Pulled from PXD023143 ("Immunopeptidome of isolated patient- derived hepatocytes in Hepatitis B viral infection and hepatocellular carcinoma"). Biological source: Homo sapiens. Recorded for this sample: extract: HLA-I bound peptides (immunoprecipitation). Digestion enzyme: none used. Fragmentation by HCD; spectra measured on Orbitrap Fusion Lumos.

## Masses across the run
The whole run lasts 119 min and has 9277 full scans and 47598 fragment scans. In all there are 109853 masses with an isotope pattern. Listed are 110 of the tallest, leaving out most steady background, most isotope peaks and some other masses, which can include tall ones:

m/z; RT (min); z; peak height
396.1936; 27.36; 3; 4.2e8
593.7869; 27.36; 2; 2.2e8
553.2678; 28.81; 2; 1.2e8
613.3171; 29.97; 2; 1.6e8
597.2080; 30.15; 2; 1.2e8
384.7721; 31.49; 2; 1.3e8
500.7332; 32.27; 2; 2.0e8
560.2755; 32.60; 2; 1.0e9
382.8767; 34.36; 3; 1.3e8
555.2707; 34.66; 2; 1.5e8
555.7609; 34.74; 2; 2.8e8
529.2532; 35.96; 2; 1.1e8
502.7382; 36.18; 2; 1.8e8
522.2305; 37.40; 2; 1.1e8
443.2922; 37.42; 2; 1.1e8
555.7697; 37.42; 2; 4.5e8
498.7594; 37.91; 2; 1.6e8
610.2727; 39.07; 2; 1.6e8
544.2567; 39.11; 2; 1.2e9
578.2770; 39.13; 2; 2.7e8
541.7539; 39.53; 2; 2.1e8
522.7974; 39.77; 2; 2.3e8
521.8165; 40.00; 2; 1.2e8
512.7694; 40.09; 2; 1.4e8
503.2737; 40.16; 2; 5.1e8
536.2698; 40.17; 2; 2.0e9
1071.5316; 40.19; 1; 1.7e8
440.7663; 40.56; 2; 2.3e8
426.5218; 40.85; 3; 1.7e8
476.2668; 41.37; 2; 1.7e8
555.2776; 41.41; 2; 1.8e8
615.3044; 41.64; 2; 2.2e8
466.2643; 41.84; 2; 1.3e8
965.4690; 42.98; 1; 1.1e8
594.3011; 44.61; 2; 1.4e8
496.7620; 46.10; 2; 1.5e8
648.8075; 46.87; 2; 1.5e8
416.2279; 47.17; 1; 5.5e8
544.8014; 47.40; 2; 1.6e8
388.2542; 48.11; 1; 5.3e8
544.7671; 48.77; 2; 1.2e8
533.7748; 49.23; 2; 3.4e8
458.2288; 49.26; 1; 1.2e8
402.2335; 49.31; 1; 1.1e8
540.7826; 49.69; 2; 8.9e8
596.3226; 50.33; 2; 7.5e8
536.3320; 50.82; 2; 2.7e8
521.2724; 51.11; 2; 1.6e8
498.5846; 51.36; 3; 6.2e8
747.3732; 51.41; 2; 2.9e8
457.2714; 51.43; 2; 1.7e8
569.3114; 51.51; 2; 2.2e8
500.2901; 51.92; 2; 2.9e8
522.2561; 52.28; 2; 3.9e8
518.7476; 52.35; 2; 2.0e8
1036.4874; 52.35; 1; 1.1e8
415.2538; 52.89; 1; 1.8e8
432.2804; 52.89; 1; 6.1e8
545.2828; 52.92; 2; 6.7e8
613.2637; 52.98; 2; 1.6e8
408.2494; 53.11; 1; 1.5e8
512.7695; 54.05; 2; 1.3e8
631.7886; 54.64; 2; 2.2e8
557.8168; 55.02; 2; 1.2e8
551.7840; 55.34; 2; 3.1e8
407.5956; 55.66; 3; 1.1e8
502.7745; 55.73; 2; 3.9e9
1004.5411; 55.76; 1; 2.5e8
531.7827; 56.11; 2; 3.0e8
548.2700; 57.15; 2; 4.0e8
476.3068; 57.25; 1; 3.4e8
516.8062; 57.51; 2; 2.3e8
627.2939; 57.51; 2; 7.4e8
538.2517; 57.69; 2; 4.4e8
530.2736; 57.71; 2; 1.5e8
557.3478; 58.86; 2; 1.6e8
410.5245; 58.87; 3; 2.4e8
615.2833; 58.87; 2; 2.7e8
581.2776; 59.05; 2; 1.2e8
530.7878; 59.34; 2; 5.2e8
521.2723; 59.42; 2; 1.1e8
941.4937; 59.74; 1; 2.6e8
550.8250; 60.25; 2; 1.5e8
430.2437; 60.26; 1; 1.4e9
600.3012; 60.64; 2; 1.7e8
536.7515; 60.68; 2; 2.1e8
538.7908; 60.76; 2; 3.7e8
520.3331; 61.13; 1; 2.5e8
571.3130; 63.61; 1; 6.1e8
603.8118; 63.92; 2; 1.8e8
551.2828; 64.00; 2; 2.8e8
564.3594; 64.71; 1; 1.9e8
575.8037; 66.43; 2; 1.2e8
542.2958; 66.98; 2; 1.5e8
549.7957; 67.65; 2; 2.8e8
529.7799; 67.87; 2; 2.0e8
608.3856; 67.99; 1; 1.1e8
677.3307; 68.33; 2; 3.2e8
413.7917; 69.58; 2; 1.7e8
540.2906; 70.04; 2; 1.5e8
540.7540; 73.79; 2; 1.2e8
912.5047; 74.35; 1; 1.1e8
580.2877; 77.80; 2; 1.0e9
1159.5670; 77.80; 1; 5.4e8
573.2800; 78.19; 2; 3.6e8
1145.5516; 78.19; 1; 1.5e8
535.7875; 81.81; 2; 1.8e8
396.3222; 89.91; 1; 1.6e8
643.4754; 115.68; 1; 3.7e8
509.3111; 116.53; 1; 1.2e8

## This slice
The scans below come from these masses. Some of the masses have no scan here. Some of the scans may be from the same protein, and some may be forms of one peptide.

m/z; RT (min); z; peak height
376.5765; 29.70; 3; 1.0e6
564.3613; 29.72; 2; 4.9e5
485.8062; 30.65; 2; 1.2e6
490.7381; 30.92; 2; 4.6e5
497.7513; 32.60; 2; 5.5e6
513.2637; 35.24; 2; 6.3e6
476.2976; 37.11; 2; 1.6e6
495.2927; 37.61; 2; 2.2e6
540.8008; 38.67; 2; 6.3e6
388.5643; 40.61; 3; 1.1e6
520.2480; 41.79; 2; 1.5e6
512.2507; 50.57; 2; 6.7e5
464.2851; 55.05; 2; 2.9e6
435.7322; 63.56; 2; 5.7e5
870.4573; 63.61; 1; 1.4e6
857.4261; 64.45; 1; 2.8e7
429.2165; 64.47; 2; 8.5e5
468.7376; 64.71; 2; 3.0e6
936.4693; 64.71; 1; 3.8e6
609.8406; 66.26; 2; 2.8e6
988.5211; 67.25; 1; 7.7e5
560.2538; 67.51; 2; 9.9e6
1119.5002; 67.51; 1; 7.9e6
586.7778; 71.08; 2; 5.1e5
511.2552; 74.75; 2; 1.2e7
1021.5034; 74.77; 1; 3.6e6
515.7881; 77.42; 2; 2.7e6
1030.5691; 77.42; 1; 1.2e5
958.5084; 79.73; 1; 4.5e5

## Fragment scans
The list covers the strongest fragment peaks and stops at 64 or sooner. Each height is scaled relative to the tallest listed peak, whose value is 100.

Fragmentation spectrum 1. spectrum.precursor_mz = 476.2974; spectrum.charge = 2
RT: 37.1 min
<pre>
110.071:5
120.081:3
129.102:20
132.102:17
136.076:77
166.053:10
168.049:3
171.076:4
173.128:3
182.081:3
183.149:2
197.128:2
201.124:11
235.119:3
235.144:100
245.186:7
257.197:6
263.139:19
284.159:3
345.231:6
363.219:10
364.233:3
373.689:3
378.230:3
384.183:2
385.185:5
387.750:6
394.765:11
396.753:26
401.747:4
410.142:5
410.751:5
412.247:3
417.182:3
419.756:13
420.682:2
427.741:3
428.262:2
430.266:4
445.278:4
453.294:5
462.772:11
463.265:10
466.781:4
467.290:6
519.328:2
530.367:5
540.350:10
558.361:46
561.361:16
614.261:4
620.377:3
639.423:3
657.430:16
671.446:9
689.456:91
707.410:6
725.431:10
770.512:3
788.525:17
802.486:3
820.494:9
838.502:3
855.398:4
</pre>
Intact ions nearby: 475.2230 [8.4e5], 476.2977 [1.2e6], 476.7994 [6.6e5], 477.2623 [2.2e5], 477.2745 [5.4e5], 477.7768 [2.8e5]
Leading candidate: YVKKTSLL
Confidence: 99%
Alternative assignments: nothing close
From: Transmembrane channel-like protein 6 (TMC6, Q7Z403)
Annotation: 132.102 y1+, 136.076 immonium Y, 173.128 internal SL-CO, 201.124 internal SL, 235.144 a2+, 245.186 y2+, 257.197 internal KK, 263.139 b2+, 345.231 y6++, 394.765 y7++, 401.747 b7-H2O++, 410.751 b7++, 430.266 internal KTSL, 445.278 internal KKTS, 467.290 parent-H2O++, 519.328 b4+, 561.361 y5+, 620.377 b5+, 671.446 y6-H2O+, 689.456 y6+, 707.410 b6+, 770.512 y7-H2O+, 788.525 y7+, 802.486 b7-H2O+, 820.494 b7+

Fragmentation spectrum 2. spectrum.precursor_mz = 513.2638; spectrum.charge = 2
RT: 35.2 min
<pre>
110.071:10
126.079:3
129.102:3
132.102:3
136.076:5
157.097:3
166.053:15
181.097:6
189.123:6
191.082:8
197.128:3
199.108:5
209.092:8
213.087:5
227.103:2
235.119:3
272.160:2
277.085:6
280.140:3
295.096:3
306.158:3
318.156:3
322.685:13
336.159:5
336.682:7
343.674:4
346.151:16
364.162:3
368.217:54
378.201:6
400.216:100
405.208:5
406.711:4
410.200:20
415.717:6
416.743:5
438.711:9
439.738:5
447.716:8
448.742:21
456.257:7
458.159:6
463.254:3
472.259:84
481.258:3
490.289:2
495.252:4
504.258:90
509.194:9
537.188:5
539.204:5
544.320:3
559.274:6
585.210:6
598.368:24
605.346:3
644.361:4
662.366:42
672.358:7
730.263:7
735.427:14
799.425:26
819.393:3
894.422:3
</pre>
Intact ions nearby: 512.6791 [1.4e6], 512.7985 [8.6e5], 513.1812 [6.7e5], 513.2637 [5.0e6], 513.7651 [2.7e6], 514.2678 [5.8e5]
Leading candidate: EPHGRIM[+15.9949]GL
Confidence: 99%
Alternative assignments: nothing close
From: Serine hydroxymethyltransferase, cytosolic (SHMT1, P34896)
Annotation: 110.071 immonium H, 132.102 y1+, 189.123 y2+, 199.108 a2+, 209.092 b2-H2O+, 227.103 b2+, 235.119 internal PH, 272.160 y3-CH4SO+, 280.140 b5-H2O++, 336.159 y3+, 336.682 b6-H2O++, 346.151 b3-H2O+, 364.162 b3+, 368.217 y7-CH4SO++, 400.216 y7++, 410.200 b7-H2O++, 416.743 y8-CH4SO++, 438.711 b8-H2O++, 447.716 b8++, 448.742 y8++, 504.258 parent-H2O++, 559.274 b5-H2O+, 598.368 y6-CH4SO+, 605.346 y5+, 662.366 y6+, 672.358 b6-H2O+, 735.427 y7-CH4SO+, 799.425 y7+, 819.393 b7-H2O+, 894.422 b8+

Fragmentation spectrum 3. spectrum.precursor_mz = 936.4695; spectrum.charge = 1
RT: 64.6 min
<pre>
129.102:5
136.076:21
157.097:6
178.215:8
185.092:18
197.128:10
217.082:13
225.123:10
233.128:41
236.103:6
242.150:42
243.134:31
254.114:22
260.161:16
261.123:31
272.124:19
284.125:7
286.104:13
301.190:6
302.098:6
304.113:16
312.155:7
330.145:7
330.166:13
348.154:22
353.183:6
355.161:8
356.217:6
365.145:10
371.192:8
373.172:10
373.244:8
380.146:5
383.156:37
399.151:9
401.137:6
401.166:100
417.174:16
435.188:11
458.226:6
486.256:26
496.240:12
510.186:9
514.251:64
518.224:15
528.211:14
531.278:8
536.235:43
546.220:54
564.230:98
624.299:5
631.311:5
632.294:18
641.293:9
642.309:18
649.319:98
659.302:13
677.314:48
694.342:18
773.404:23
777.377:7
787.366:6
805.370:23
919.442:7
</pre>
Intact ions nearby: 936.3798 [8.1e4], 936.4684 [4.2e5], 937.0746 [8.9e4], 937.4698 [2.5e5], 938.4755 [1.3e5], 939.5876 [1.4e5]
Leading candidate: YPSSEIQL
Confidence: 98%
Alternative assignments: nothing close
From: Signal transducing adapter molecule 2 (STAM2, O75886)
Annotation: 136.076 immonium Y, 233.128 a2+, 242.150 y2-H2O+, 254.114 internal PSS-H2O, 260.161 y2+, 261.123 b2+, 272.124 internal PSS, 286.104 internal SSE-H2O, 304.113 internal SSE, 312.155 internal SEI-H2O, 330.166 internal SEI, 348.154 b3+, 353.183 internal EIQ-H2O, 371.192 internal EIQ, 373.244 y3+, 401.166 internal PSSE, 417.174 b4-H2O+, 435.188 b4+, 458.226 internal SEIQ, 514.251 internal PSSEI, 536.235 a5+, 546.220 b5-H2O+, 564.230 b5+, 642.309 internal PSSEIQ, 649.319 a6+, 659.302 b6-H2O+, 677.314 b6+, 773.404 y7+, 777.377 a7+, 787.366 b7-H2O+, 805.370 b7+, 919.442 parent-NH3+

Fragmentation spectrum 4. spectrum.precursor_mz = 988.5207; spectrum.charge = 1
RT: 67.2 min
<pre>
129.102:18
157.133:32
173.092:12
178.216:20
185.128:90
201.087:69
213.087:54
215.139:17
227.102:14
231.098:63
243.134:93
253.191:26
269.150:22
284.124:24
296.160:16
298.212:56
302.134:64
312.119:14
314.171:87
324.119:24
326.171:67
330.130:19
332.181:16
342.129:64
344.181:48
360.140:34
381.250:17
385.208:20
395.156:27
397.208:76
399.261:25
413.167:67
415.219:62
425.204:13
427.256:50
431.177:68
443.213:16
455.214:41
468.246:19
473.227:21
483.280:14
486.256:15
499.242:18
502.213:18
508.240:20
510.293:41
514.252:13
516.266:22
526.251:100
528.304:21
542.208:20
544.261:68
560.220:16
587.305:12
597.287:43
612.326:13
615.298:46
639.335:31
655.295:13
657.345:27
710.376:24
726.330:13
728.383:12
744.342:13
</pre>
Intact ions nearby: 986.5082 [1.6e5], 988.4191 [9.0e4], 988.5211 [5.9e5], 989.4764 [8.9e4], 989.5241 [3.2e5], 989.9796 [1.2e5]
Leading candidate: TLEALEAEL
Confidence: 55%
Alternative assignments: LAIETEAEL, 20%; EALTEAELL, 10%
Different peptides fit this precursor.
Annotation for the first candidate: 215.139 b2+, 243.134 y2-H2O+, 314.171 y3-H2O+, 332.181 y3+, 344.181 b3+, 397.208 b4-H2O+, 415.219 b4+, 443.213 y4-H2O+, 510.293 b5-H2O+, 528.304 b5+, 639.335 b6-H2O+, 657.345 b6+, 710.376 b7-H2O+, 728.383 b7+

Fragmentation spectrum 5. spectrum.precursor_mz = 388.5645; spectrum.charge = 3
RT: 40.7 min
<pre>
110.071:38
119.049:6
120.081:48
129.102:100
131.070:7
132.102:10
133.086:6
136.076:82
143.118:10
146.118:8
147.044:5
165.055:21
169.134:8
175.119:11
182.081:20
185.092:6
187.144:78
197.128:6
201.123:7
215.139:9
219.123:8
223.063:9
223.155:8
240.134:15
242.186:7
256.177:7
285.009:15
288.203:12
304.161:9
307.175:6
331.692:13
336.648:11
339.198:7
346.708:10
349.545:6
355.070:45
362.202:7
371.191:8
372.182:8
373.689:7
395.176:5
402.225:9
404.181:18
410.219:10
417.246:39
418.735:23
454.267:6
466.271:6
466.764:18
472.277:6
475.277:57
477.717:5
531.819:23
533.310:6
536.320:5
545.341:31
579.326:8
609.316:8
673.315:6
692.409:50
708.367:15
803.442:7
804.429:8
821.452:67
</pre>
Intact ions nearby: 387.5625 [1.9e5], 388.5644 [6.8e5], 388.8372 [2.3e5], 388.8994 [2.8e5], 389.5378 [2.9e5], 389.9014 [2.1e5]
Leading candidate: TLKEFKERL
Confidence: 99%
Alternative assignments: nothing close
From: Serine hydroxymethyltransferase, cytosolic (SHMT1, P34896)
Annotation: 120.081 immonium F, 132.102 y1+, 187.144 a2+, 197.128 b2-H2O+, 215.139 b2+, 242.186 internal LK, 288.203 y2+, 346.708 y5++, 402.225 y6-H2O++, 417.246 y3+, 454.267 b4-H2O+, 466.271 y7-H2O++, 466.764 y7-NH3++, 472.277 b4+, 475.277 y7++, 531.819 y8++, 533.310 internal KEFK, 545.341 y4+, 692.409 y5+, 803.442 y6-H2O+, 804.429 y6-NH3+, 821.452 y6+

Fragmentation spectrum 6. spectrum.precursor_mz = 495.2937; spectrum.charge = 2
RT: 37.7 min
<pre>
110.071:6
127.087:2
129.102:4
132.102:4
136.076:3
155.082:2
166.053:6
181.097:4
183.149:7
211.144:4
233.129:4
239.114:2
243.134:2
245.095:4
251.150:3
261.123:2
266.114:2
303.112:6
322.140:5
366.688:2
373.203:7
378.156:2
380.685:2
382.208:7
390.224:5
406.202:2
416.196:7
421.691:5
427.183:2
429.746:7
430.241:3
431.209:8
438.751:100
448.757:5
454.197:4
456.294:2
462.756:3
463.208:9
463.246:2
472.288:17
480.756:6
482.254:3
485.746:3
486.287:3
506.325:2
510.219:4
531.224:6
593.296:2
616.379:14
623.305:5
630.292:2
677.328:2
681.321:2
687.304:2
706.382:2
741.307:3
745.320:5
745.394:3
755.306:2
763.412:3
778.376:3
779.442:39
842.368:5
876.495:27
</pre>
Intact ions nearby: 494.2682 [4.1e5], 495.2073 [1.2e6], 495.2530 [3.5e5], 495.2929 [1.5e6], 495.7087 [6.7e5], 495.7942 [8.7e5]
Leading candidate: LPYARKEL
Confidence: 99%
Alternative assignments: nothing close
From: Serpin B9 (SERPINB9, P50453)
Annotation: 132.102 y1+, 136.076 immonium Y, 183.149 a2+, 211.144 b2+, 233.129 internal PY-CO, 243.134 y2-H2O+, 261.123 internal PY, 390.224 y6++, 429.746 b7++, 430.241 y7-NH3++, 438.751 y7++, 486.287 parent-H2O++, 616.379 y5+, 779.442 y6+, 876.495 y7+

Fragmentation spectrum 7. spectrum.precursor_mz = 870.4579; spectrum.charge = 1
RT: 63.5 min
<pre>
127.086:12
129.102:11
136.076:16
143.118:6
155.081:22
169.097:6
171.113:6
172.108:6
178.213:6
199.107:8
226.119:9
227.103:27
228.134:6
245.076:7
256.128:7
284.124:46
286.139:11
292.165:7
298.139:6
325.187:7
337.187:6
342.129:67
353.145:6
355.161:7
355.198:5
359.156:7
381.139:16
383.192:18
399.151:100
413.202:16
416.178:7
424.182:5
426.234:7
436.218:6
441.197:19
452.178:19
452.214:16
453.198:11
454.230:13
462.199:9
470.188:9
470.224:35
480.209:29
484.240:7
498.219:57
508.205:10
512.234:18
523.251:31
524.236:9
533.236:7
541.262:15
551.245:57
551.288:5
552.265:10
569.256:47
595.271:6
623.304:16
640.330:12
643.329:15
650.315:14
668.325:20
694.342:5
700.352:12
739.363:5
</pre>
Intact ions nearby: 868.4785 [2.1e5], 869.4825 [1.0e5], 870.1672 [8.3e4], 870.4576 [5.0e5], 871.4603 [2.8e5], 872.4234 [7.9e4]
Leading candidate: AVGPEDVAL
Confidence: 99%
Alternative assignments: nothing close
From: Protein scribble homolog (SCRIB, Q14160)
Annotation: 143.118 a2+, 171.113 b2+, 228.134 b3+, 284.124 internal GPE, 286.139 internal DVA, 325.187 b4+, 342.129 internal PED, 383.192 internal VGPE, 399.151 internal GPED, 426.234 a5+, 436.218 b5-H2O+, 441.197 internal PEDV, 454.230 b5+, 512.234 internal PEDVA, 541.262 a6+, 551.245 b6-H2O+, 569.256 b6+, 640.330 a7+, 643.329 y6+, 650.315 b7-H2O+, 668.325 b7+, 700.352 y7+, 739.363 b8+

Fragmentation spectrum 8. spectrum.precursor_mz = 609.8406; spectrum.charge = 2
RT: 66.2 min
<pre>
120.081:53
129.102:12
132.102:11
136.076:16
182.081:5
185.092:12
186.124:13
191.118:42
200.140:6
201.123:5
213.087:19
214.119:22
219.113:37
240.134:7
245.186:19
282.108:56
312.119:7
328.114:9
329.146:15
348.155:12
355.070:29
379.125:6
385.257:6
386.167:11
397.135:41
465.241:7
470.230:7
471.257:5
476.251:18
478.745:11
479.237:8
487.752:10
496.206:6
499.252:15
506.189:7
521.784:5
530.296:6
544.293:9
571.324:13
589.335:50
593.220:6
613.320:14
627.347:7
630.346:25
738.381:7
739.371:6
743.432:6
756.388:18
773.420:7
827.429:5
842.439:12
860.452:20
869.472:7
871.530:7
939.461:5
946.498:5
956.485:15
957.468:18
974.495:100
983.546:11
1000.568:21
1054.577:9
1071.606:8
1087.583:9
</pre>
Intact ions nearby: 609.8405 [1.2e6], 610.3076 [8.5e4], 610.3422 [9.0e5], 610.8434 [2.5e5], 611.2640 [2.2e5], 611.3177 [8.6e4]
Leading candidate: FAEKLPSSNLL
Confidence: 99%
Alternative assignments: nothing close
From: Starch-binding domain-containing protein 1 (STBD1, O95210)
Annotation: 120.081 immonium F, 132.102 y1+, 185.092 internal PS, 191.118 a2+, 219.113 b2+, 245.186 y2+, 348.155 b3+, 386.167 internal PSSN, 476.251 b4+, 478.745 b9-H2O++, 479.237 b9-NH3++, 487.752 b9++, 499.252 internal PSSNL, 544.293 b10++, 571.324 b5-H2O+, 589.335 b5+, 613.320 y6-NH3+, 630.346 y6+, 743.432 y7+, 756.388 b7-NH3+, 773.420 b7+, 842.439 b8-H2O+, 860.452 b8+, 871.530 y8+, 946.498 a9+, 956.485 b9-H2O+, 957.468 b9-NH3+, 974.495 b9+, 983.546 y9-NH3+, 1000.568 y9+, 1054.577 y10-NH3+, 1071.606 y10+, 1087.583 b10+

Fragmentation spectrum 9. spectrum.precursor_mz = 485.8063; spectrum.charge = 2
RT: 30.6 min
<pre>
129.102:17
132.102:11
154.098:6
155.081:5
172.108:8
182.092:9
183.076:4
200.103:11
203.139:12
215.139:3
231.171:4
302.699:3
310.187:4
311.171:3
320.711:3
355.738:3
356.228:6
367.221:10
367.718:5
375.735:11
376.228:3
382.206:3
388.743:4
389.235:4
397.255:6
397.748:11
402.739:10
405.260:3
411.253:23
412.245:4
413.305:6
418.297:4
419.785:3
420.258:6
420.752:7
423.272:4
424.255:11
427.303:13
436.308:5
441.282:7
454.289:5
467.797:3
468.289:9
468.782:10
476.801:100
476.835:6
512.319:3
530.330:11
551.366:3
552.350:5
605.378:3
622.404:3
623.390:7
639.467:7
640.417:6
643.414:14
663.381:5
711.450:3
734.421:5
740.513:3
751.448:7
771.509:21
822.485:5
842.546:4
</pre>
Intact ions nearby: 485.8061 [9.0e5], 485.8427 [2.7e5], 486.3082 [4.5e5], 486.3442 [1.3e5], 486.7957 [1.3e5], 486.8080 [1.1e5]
Leading candidate: QAKLKAQAL
Confidence: 99%
Alternative assignments: nothing close
From: Major vault protein (MVP, Q14764)
Annotation: 132.102 y1+, 172.108 a2+, 182.092 b2-H2O+, 183.076 b2-NH3+, 200.103 b2+, 203.139 y2+, 310.187 b3-H2O+, 311.171 b3-NH3+, 320.711 b6++, 375.735 b7-H2O++, 376.228 b7-NH3++, 411.253 b8-H2O++, 420.258 b8++, 423.272 b4-H2O+, 424.255 b4-NH3+, 441.282 b4+, 476.801 parent-H2O++, 530.330 y5+, 551.366 b5-H2O+, 552.350 b5-NH3+, 622.404 b6-H2O+, 623.390 b6-NH3+, 640.417 b6+, 643.414 y6+, 751.448 b7-NH3+, 771.509 y7+, 822.485 b8-NH3+, 842.546 y8+

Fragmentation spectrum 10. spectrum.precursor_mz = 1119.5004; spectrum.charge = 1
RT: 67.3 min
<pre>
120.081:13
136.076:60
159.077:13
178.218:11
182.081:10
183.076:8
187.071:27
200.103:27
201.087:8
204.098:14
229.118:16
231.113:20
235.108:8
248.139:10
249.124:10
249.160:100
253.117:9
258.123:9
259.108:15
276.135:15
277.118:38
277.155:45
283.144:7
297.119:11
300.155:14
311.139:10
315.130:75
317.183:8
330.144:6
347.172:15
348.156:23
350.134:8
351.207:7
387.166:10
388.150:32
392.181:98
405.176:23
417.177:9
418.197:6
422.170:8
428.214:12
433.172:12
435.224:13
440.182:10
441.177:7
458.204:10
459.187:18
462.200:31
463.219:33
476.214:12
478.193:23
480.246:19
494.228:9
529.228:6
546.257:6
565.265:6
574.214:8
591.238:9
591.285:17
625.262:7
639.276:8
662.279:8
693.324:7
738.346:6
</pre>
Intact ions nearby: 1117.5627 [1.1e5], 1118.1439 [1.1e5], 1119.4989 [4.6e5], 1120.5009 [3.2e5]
Leading candidate: YIDAQFEAY
Confidence: 99%
Alternative assignments: nothing close
From: Septin-11 (SEPTIN11, Q9NVA2) (or a close relative)
Annotation: 120.081 immonium F, 136.076 immonium Y, 182.081 y1+, 235.108 y2-H2O+, 249.160 a2+, 253.117 y2+, 277.155 b2+, 300.155 internal IDA, 315.130 internal DAQ, 330.144 internal FEA-H2O, 347.172 internal AQF, 348.156 internal FEA, 387.166 internal QFE-H2O, 392.181 b3+, 405.176 internal QFE, 428.214 internal IDAQ, 435.224 a4+, 462.200 internal DAQF, 463.219 b4+, 476.214 internal AQFE, 529.228 y4+, 639.276 y5-H2O+, 738.346 b6+

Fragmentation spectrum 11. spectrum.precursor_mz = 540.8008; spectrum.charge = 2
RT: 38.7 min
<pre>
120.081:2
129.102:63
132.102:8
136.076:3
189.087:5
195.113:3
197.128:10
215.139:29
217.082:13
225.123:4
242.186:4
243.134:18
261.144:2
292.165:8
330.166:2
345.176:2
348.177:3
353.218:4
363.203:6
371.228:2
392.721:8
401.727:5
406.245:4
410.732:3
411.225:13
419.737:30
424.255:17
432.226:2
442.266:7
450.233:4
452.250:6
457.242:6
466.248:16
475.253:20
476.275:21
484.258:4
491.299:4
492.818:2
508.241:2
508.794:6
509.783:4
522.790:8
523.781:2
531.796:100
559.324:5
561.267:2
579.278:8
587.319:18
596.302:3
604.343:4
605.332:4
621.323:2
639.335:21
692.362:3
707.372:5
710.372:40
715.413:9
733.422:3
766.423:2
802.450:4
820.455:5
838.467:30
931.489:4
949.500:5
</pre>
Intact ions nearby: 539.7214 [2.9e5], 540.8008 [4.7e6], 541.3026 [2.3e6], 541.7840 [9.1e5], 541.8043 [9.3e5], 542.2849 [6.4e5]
Leading candidate: ELKAYKSEL
Confidence: 99%
Alternative assignments: nothing close
From: Apolipoprotein E (APOE, P02649)
Annotation: 132.102 y1+, 136.076 immonium Y, 189.087 internal SE-CO, 215.139 a2+, 217.082 internal SE, 225.123 b2-H2O+, 242.186 internal LK, 243.134 b2+, 261.144 y2+, 292.165 internal YK, 330.166 y3-H2O+, 345.176 internal KSE, 348.177 y3+, 353.218 b3-H2O+, 363.203 internal KAY, 371.228 b3+, 401.727 b7-H2O++, 410.732 b7++, 411.225 y7-NH3++, 419.737 y7++, 424.255 b4-H2O+, 442.266 b4+, 450.233 internal AYKS, 466.248 b8-H2O++, 475.253 b8++, 476.275 y4+, 491.299 internal KAYK, 508.241 internal YKSE, 531.796 parent-H2O++, 587.319 b5-H2O+, 605.332 b5+, 621.323 y5-H2O+, 639.335 y5+, 692.362 y6-H2O+, 710.372 y6+, 715.413 b6-H2O+, 733.422 b6+, 802.450 b7-H2O+, 820.455 b7+, 838.467 y7+, 931.489 b8-H2O+, 949.500 b8+

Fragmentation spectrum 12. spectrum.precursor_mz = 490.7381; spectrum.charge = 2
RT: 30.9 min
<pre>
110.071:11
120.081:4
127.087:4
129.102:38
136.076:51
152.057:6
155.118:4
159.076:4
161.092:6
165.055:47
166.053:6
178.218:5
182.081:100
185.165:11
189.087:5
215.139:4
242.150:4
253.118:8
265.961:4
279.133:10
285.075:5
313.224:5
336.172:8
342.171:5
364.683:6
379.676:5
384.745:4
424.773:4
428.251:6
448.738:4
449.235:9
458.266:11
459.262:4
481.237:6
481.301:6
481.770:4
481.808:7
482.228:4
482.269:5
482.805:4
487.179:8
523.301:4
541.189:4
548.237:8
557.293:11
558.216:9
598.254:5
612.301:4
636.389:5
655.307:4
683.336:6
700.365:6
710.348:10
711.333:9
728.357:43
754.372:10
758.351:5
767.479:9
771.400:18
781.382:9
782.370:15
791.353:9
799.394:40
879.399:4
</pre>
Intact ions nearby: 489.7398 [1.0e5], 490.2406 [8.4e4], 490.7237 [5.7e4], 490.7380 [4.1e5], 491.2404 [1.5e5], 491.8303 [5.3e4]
Leading candidate: KIADENGAY
Confidence: 99%
Alternative assignments: nothing close
From: Serine hydroxymethyltransferase, cytosolic (SHMT1, P34896)
Annotation: 136.076 immonium Y, 182.081 y1+, 253.118 y2+, 313.224 b3+, 336.172 b6++, 364.683 b7++, 428.251 b4+, 482.228 parent-NH3++, 557.293 b5+, 700.365 a7+, 710.348 b7-H2O+, 711.333 b7-NH3+, 728.357 b7+, 771.400 a8+, 781.382 b8-H2O+, 782.370 b8-NH3+, 799.394 b8+

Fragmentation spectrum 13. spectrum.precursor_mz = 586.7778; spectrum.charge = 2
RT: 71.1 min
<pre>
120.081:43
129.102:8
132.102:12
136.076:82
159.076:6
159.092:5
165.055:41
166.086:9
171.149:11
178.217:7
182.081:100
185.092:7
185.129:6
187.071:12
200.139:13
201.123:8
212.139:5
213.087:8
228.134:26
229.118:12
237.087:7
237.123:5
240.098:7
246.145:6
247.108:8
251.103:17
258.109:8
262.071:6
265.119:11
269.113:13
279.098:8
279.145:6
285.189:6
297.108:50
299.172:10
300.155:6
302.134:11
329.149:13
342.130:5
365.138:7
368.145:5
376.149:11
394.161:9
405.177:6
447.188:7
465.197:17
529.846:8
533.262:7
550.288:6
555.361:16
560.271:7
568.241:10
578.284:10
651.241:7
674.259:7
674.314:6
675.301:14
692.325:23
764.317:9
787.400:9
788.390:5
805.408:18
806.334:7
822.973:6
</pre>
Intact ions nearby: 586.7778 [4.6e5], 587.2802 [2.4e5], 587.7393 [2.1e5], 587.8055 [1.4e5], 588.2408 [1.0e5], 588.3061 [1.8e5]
Leading candidate: YTEALNIADY
Confidence: 99%
Alternative assignments: nothing close
From: Zinc finger CCCH domain-containing protein 7A (ZC3H7A, Q8IWR0)
Annotation: 136.076 immonium Y, 159.076 internal AD-CO, 182.081 y1+, 185.129 internal AL, 187.071 internal AD, 200.139 internal LN-CO, 228.134 internal LN, 237.123 a2+, 247.108 b2-H2O+, 265.119 b2+, 279.098 y2-H2O+, 297.108 y2+, 299.172 internal ALN, 300.155 internal IAD, 302.134 internal TEA, 368.145 y3+, 376.149 b3-H2O+, 394.161 b3+, 447.188 b4-H2O+, 465.197 b4+, 550.288 a5+, 560.271 b5-H2O+, 578.284 b5+, 674.314 b6-H2O+, 675.301 b6-NH3+, 692.325 b6+, 787.400 b7-H2O+, 788.390 b7-NH3+, 805.408 b7+

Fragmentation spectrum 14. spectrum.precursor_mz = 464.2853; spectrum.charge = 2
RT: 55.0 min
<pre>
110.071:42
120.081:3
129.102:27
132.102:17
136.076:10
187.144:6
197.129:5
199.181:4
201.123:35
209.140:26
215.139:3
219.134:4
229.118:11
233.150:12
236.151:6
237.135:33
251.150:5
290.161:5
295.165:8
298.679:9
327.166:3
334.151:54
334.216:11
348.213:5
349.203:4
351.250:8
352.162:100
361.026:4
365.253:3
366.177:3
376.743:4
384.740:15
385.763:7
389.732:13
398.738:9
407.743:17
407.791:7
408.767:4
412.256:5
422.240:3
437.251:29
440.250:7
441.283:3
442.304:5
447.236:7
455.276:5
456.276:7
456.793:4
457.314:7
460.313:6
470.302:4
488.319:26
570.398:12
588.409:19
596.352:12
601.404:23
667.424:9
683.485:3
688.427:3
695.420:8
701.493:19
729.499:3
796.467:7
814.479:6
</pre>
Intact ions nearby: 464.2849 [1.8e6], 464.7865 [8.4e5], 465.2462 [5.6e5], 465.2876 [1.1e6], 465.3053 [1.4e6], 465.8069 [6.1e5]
Leading candidate: [-17.0265]-QSKIRVTL
Confidence: 99%
Alternative assignments: nothing close
From: Bridge-like lipid transfer protein family member 3B (BLTP3B, A0JNW5)
Annotation: 132.102 y1+, 215.139 y2-H2O+, 233.150 y2+, 236.151 y4-NH3++, 298.679 b5++, 327.166 b3+, 348.213 b6++, 365.253 y6++, 389.732 b7-H2O++, 398.738 b7++, 408.767 y7++, 412.256 a4+, 422.240 b4-H2O+, 440.250 b4+, 455.276 parent-H2O++, 488.319 y4+, 596.352 b5+, 601.404 y5+, 667.424 a6+, 695.420 b6+, 729.499 y6+, 796.467 b7+

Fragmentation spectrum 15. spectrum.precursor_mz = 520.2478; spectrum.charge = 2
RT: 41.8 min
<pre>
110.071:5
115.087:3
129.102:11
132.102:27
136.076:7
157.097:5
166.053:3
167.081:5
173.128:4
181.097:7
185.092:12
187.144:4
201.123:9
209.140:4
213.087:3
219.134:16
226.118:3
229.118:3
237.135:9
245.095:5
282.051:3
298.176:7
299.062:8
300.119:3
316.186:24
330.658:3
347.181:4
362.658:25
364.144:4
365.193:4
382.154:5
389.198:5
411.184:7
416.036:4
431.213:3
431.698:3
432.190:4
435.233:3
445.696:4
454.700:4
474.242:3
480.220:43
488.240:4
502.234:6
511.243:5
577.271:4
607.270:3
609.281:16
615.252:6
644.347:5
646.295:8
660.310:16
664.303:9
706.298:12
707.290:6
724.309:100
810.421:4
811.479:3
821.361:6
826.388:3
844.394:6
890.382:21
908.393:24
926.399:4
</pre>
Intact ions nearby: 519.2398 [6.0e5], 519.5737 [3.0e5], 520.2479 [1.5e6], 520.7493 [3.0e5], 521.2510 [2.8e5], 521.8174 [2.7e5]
Leading candidate: M[+15.9949]PHVQDPSL
Confidence: 99%
Alternative assignments: nothing close
From: Receptor-type tyrosine-protein phosphatase F (PTPRF, P10586)
Annotation: 110.071 immonium H, 132.102 y1+, 157.097 internal PS-CO, 167.081 internal PS-H2O, 181.097 b2-CH4SO+, 185.092 internal PS, 201.123 y2-H2O+, 209.140 internal HV-CO, 213.087 internal DP, 219.134 y2+, 237.135 internal HV, 245.095 b2+, 298.176 y3-H2O+, 300.119 internal DPS, 316.186 y3+, 362.658 b6++, 364.144 b3-H2O+, 365.193 internal HVQ, 382.154 b3+, 389.198 y7-H2O++, 411.184 b7++, 431.213 y4+, 445.696 b8-H2O++, 454.700 b8++, 480.220 internal HVQD, 511.243 parent-H2O++, 577.271 internal PHVQD, 609.281 b5+, 660.310 b6-CH4SO+, 706.298 b6-H2O+, 724.309 b6+, 821.361 b7+, 844.394 b8-CH4SO+, 890.382 b8-H2O+, 908.393 b8+

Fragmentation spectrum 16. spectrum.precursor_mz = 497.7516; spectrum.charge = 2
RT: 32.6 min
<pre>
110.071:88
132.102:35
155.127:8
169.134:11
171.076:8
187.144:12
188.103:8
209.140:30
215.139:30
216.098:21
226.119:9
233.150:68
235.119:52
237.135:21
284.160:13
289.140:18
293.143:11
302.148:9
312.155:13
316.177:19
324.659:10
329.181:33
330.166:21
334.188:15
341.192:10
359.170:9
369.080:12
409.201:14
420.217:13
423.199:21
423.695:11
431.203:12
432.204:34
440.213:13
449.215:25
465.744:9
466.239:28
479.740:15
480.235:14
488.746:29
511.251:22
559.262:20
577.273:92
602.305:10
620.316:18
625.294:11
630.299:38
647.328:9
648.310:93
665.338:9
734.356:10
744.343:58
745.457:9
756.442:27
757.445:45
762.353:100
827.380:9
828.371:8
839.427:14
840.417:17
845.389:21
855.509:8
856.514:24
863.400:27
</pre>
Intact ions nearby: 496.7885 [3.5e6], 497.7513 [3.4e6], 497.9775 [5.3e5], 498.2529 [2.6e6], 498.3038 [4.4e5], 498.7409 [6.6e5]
Leading candidate: HPVDQANTL
Confidence: 99%
Alternative assignments: nothing close
From: Bridge-like lipid transfer protein family member 3B (BLTP3B, A0JNW5)
Annotation: 110.071 immonium H, 132.102 y1+, 188.103 internal NT-CO, 215.139 y2-H2O+, 216.098 internal NT, 233.150 y2+, 235.119 b2+, 289.140 b5++, 312.155 internal PVD, 316.177 b3-H2O+, 324.659 b6++, 329.181 y3-H2O+, 330.166 y3-NH3+, 334.188 b3+, 423.199 b8-H2O++, 423.695 b8-NH3++, 431.203 b4-H2O+, 432.204 b8++, 440.213 internal PVDQ, 449.215 b4+, 488.746 parent-H2O++, 511.251 internal PVDQA, 559.262 b5-H2O+, 577.273 b5+, 620.316 a6+, 625.294 internal PVDQAN, 630.299 b6-H2O+, 648.310 b6+, 734.356 a7+, 744.343 b7-H2O+, 762.353 b7+, 839.427 y8-H2O+, 840.417 y8-NH3+, 845.389 b8-H2O+, 863.400 b8+

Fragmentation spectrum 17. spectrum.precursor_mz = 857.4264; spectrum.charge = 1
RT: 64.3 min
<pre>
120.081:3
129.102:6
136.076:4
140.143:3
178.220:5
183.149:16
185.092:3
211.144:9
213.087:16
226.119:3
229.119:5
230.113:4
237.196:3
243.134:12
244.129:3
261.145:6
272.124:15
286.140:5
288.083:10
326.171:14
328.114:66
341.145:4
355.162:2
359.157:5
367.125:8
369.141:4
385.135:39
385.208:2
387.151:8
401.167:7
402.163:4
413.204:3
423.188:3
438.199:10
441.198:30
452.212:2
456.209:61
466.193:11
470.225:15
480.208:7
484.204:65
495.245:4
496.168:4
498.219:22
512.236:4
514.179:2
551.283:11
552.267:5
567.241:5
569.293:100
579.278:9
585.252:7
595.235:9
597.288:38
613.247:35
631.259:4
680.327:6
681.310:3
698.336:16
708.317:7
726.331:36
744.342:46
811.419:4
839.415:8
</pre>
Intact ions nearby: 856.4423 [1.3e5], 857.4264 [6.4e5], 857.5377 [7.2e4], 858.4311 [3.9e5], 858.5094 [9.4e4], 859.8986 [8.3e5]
Leading candidate: LPDDGVEL
Confidence: 99%
Alternative assignments: nothing close
From: Serpin B9 (SERPINB9, P50453)
Annotation: 183.149 a2+, 211.144 b2+, 243.134 y2-H2O+, 261.145 y2+, 272.124 internal DGV, 286.140 internal GVE, 288.083 internal DDG, 326.171 b3+, 328.114 internal PDD, 385.135 internal PDDG, 387.151 internal DDGV, 401.167 internal DGVE, 413.204 a4+, 423.188 b4-H2O+, 441.198 b4+, 470.225 a5+, 480.208 b5-H2O+, 484.204 internal PDDGV, 498.219 b5+, 569.293 a6+, 579.278 b6-H2O+, 597.288 b6+, 613.247 internal PDDGVE, 698.336 a7+, 708.317 b7-H2O+, 726.331 b7+, 744.342 y7+, 839.415 parent-H2O+

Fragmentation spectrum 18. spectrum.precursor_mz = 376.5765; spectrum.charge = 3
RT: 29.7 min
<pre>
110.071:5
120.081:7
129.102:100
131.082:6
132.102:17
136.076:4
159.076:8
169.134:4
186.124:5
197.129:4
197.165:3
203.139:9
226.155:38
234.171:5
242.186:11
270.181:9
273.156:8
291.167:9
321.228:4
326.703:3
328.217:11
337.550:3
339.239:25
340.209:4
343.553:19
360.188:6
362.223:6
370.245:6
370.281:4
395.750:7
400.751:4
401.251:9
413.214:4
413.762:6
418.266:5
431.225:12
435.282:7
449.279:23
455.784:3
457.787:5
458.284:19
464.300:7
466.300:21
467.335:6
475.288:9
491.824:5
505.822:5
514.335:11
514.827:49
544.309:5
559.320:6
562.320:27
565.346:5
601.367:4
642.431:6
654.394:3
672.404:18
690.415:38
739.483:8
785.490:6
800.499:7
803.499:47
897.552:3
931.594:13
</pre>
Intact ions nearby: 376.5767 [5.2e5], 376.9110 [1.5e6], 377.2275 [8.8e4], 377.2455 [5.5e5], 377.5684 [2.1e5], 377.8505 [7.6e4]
Leading candidate: VPKLKSGKSAL
Confidence: 99%
Alternative assignments: nothing close
From: Synaptotagmin-like protein 4 (SYTL4, Q96C24)
Annotation: 132.102 y1+, 169.134 a2+, 197.129 b2+, 203.139 y2+, 273.156 internal KSG, 339.239 internal PKL, 343.553 y10+++, 360.188 internal SGKS, 370.281 internal KLK, 401.251 internal KSGK, 418.266 y4+, 457.787 y9-NH3++, 466.300 y9++, 467.335 internal PKLK, 475.288 y5+, 505.822 y10-H2O++, 514.827 y10++, 544.309 y6-H2O+, 562.320 y6+, 672.404 y7-H2O+, 690.415 y7+, 785.490 y8-H2O+, 803.499 y8+, 931.594 y9+

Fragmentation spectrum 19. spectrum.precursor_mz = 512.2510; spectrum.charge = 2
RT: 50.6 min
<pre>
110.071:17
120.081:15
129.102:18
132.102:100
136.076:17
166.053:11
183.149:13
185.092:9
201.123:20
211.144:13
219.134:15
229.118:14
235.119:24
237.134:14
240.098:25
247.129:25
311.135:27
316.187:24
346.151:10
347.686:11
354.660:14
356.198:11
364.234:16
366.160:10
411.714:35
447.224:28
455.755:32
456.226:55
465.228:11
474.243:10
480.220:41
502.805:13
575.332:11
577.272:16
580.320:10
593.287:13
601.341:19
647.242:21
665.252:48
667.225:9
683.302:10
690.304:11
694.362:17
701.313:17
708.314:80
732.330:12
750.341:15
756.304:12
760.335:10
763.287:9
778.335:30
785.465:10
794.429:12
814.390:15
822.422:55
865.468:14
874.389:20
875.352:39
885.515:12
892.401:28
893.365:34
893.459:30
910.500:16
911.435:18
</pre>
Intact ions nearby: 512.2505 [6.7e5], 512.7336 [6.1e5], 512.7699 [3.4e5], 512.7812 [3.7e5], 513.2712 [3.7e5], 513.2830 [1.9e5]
Relative to scan 15, the neutral mass is about 15.99 Da lighter. Shared peaks include scan 15's y1+, y2+ and y3+. Moved by the same mass, divided by the ion's charge: that scan's b3+ to 366.160, b5+ to 593.287, b6+ to 708.314, b6++ to 354.660, b8+ to 892.401.
Leading candidate: MPHVQDPSL
Confidence: 99%
Alternative assignments: nothing close
From: Receptor-type tyrosine-protein phosphatase F (PTPRF, P10586)
Annotation: 110.071 immonium H, 132.102 y1+, 201.123 y2-H2O+, 219.134 y2+, 316.187 y3+, 346.151 b6-NH3++, 354.660 b6++, 366.160 b3+, 465.228 b4+, 480.220 internal HVQD, 577.272 internal PHVQD, 593.287 b5+, 690.304 b6-H2O+, 708.314 b6+, 874.389 b8-H2O+, 892.401 b8+

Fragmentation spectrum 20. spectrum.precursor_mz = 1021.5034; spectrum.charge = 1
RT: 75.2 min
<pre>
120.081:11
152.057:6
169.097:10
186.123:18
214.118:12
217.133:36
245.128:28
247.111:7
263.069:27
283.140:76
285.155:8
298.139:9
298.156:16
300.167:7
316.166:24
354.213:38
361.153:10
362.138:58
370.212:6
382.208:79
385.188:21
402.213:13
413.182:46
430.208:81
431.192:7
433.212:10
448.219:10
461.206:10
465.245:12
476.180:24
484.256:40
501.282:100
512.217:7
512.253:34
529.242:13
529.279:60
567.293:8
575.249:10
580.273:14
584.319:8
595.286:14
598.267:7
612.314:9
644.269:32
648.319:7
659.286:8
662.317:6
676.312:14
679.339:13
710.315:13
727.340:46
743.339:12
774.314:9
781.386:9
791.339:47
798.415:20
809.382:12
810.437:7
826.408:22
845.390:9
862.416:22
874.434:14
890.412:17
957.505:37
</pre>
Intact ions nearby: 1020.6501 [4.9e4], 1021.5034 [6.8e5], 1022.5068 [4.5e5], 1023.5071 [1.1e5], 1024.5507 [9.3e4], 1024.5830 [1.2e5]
Leading candidate: FPANVM[+15.9949]DVI
Confidence: 99%
Alternative assignments: nothing close
From: Probable ATP-dependent RNA helicase DDX5 (DDX5, P17844)
Annotation: 120.081 immonium F, 217.133 a2+, 245.128 b2+, 283.140 internal PAN, 285.155 internal ANV, 316.166 b3+, 361.153 internal NVM[+15.9949], 362.138 internal VM[+15.9949]D, 382.208 internal PANV, 402.213 a4+, 413.182 b4-NH3+, 430.208 b4+, 461.206 internal VM[+15.9949]DV, 476.180 internal NVM[+15.9949]D, 501.282 a5+, 512.253 b5-NH3+, 529.242 internal PANVM[+15.9949], 529.279 b5+, 612.314 b6-CH4SO+, 644.269 internal PANVM[+15.9949]D, 648.319 a6+, 659.286 b6-NH3+, 676.312 b6+, 727.340 b7-CH4SO+, 774.314 b7-NH3+, 791.339 b7+, 810.437 y8-CH4SO+, 826.408 b8-CH4SO+, 862.416 a8+, 874.434 y8+, 890.412 b8+, 957.505 parent-CH4SO+

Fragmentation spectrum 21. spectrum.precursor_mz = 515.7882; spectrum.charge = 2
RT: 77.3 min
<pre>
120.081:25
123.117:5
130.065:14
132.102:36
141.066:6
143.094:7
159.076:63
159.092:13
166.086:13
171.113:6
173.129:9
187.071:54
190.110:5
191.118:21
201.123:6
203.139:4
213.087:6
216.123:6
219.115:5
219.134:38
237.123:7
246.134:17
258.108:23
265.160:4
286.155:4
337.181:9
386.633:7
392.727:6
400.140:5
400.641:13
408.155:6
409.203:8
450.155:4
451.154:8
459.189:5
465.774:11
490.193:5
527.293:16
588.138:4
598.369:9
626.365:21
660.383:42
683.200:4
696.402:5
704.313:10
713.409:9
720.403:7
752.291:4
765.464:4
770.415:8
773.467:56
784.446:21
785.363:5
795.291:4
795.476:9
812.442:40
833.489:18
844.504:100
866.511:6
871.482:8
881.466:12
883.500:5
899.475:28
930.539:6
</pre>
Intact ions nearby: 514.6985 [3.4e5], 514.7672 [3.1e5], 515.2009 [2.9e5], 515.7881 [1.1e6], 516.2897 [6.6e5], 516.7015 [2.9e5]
Leading candidate: DAAIRVWSL
Confidence: 99%
Alternative assignments: nothing close
From: Transducin beta-like protein 3 (TBL3, Q12788)
Annotation: 132.102 y1+, 159.076 a2+, 159.092 immonium W, 187.071 b2+, 201.123 y2-H2O+, 219.134 y2+, 258.108 b3+, 286.155 internal VW, 527.293 b5+, 598.369 a6+, 626.365 b6+, 660.383 y5+, 773.467 y6+, 784.446 a7+, 812.442 b7+, 844.504 y7+, 871.482 a8+, 881.466 b8-H2O+, 899.475 b8+
Likely also present: TPLDRLVAF, 2+, precursor 516.30. Ions: 166.086 y1+, 237.123 y2+, 696.402 b6+, 720.403 y6+, 795.476 b7+, 833.489 y7+, 866.511 b8+, 930.539 y8+

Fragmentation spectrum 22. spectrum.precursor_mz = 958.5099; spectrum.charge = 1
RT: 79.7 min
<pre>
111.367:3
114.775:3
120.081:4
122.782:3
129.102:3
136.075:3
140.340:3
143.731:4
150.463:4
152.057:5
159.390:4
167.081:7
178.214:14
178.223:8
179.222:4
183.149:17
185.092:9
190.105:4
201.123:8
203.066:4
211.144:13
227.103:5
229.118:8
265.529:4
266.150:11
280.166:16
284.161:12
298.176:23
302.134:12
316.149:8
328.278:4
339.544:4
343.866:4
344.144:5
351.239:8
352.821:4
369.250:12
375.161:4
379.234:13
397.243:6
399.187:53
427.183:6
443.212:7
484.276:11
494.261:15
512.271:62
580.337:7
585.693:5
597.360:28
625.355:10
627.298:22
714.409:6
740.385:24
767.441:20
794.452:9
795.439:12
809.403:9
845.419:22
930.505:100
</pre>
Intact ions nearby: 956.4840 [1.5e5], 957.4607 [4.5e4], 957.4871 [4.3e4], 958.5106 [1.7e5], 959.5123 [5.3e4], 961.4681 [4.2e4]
Leading candidate: LPSVDLDSL
Confidence: 75%
Alternative assignments: LPSVDIDSI, 25%
Leucine and isoleucine cannot be told apart here.
From: Metaxin-1 (MTX1, Q13505) (or a close relative)
Annotation for the first candidate: 183.149 a2+, 201.123 y2-H2O+, 211.144 b2+, 266.150 internal PSV-H2O, 284.161 internal PSV, 298.176 b3+, 302.134 internal SVD, 316.149 y3-H2O+, 344.144 internal DLD, 369.250 a4+, 379.234 b4-H2O+, 397.243 b4+, 399.187 internal PSVD, 443.212 internal VDLD, 484.276 a5+, 494.261 b5-H2O+, 512.271 b5+, 597.360 a6+, 625.355 b6+, 627.298 internal PSVDLD, 740.385 b7+, 809.403 b8-H2O+, 845.419 y8+

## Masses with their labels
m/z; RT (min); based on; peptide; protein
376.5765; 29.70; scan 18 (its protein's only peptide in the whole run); VPKLKSGKSAL; SYTL4 (rests on one peptide)
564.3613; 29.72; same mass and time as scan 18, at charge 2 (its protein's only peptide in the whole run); VPKLKSGKSAL; SYTL4 (rests on one peptide)
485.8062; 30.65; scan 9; QAKLKAQAL; MVP
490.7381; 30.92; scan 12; KIADENGAY; SHMT1
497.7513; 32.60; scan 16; HPVDQANTL; BLTP3B
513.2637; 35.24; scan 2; EPHGRIM[+15.9949]GL; SHMT1
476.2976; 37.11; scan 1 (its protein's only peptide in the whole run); YVKKTSLL; TMC6 (rests on one peptide)
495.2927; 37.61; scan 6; LPYARKEL; SERPINB9
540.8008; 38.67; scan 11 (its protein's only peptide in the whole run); ELKAYKSEL; APOE (rests on one peptide)
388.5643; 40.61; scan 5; TLKEFKERL; SHMT1
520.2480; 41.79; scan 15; M[+15.9949]PHVQDPSL; PTPRF
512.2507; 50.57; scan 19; MPHVQDPSL; PTPRF
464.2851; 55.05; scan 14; [-17.0265]-QSKIRVTL; BLTP3B
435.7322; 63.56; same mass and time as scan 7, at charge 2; AVGPEDVAL; SCRIB
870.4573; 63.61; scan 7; AVGPEDVAL; SCRIB
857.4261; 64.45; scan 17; LPDDGVEL; SERPINB9
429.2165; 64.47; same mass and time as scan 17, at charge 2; LPDDGVEL; SERPINB9
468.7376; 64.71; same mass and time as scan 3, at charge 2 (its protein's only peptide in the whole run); YPSSEIQL; STAM2 (rests on one peptide)
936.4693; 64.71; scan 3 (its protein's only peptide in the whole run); YPSSEIQL; STAM2 (rests on one peptide)
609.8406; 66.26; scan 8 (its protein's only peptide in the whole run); FAEKLPSSNLL; STBD1 (rests on one peptide)
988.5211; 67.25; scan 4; TLEALEAEL (uncertain); -
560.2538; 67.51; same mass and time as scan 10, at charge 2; YIDAQFEAY; SEPTIN11 (or a close relative)
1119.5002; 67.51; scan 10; YIDAQFEAY; SEPTIN11 (or a close relative)
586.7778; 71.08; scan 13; YTEALNIADY; ZC3H7A
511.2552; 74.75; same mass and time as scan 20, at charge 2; FPANVM[+15.9949]DVI; DDX5
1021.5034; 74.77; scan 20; FPANVM[+15.9949]DVI; DDX5
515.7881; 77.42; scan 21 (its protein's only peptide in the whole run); DAAIRVWSL; TBL3 (rests on one peptide)
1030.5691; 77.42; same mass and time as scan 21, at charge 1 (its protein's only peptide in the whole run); DAAIRVWSL; TBL3 (rests on one peptide)
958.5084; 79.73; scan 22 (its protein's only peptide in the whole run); LPSVDLDSL (I or L uncertain); MTX1 (or a close relative) (rests on one peptide)

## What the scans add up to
- Scans 2, 5 and 12: 3 peptides of Serine hydroxymethyltransferase, cytosolic (SHMT1, P34896). These scans cover residues 133-141, 216-224 and 444-452 of its 483 residues.
- Scans 6 and 17: 2 peptides of Serpin B9 (SERPINB9, P50453). These scans cover residues 219-226 and 232-239 of its 376 residues.
- Scans 14 and 16: 2 peptides of Bridge-like lipid transfer protein family member 3B (BLTP3B, A0JNW5). These scans cover residues 213-220 and 874-882 of its 1464 residues.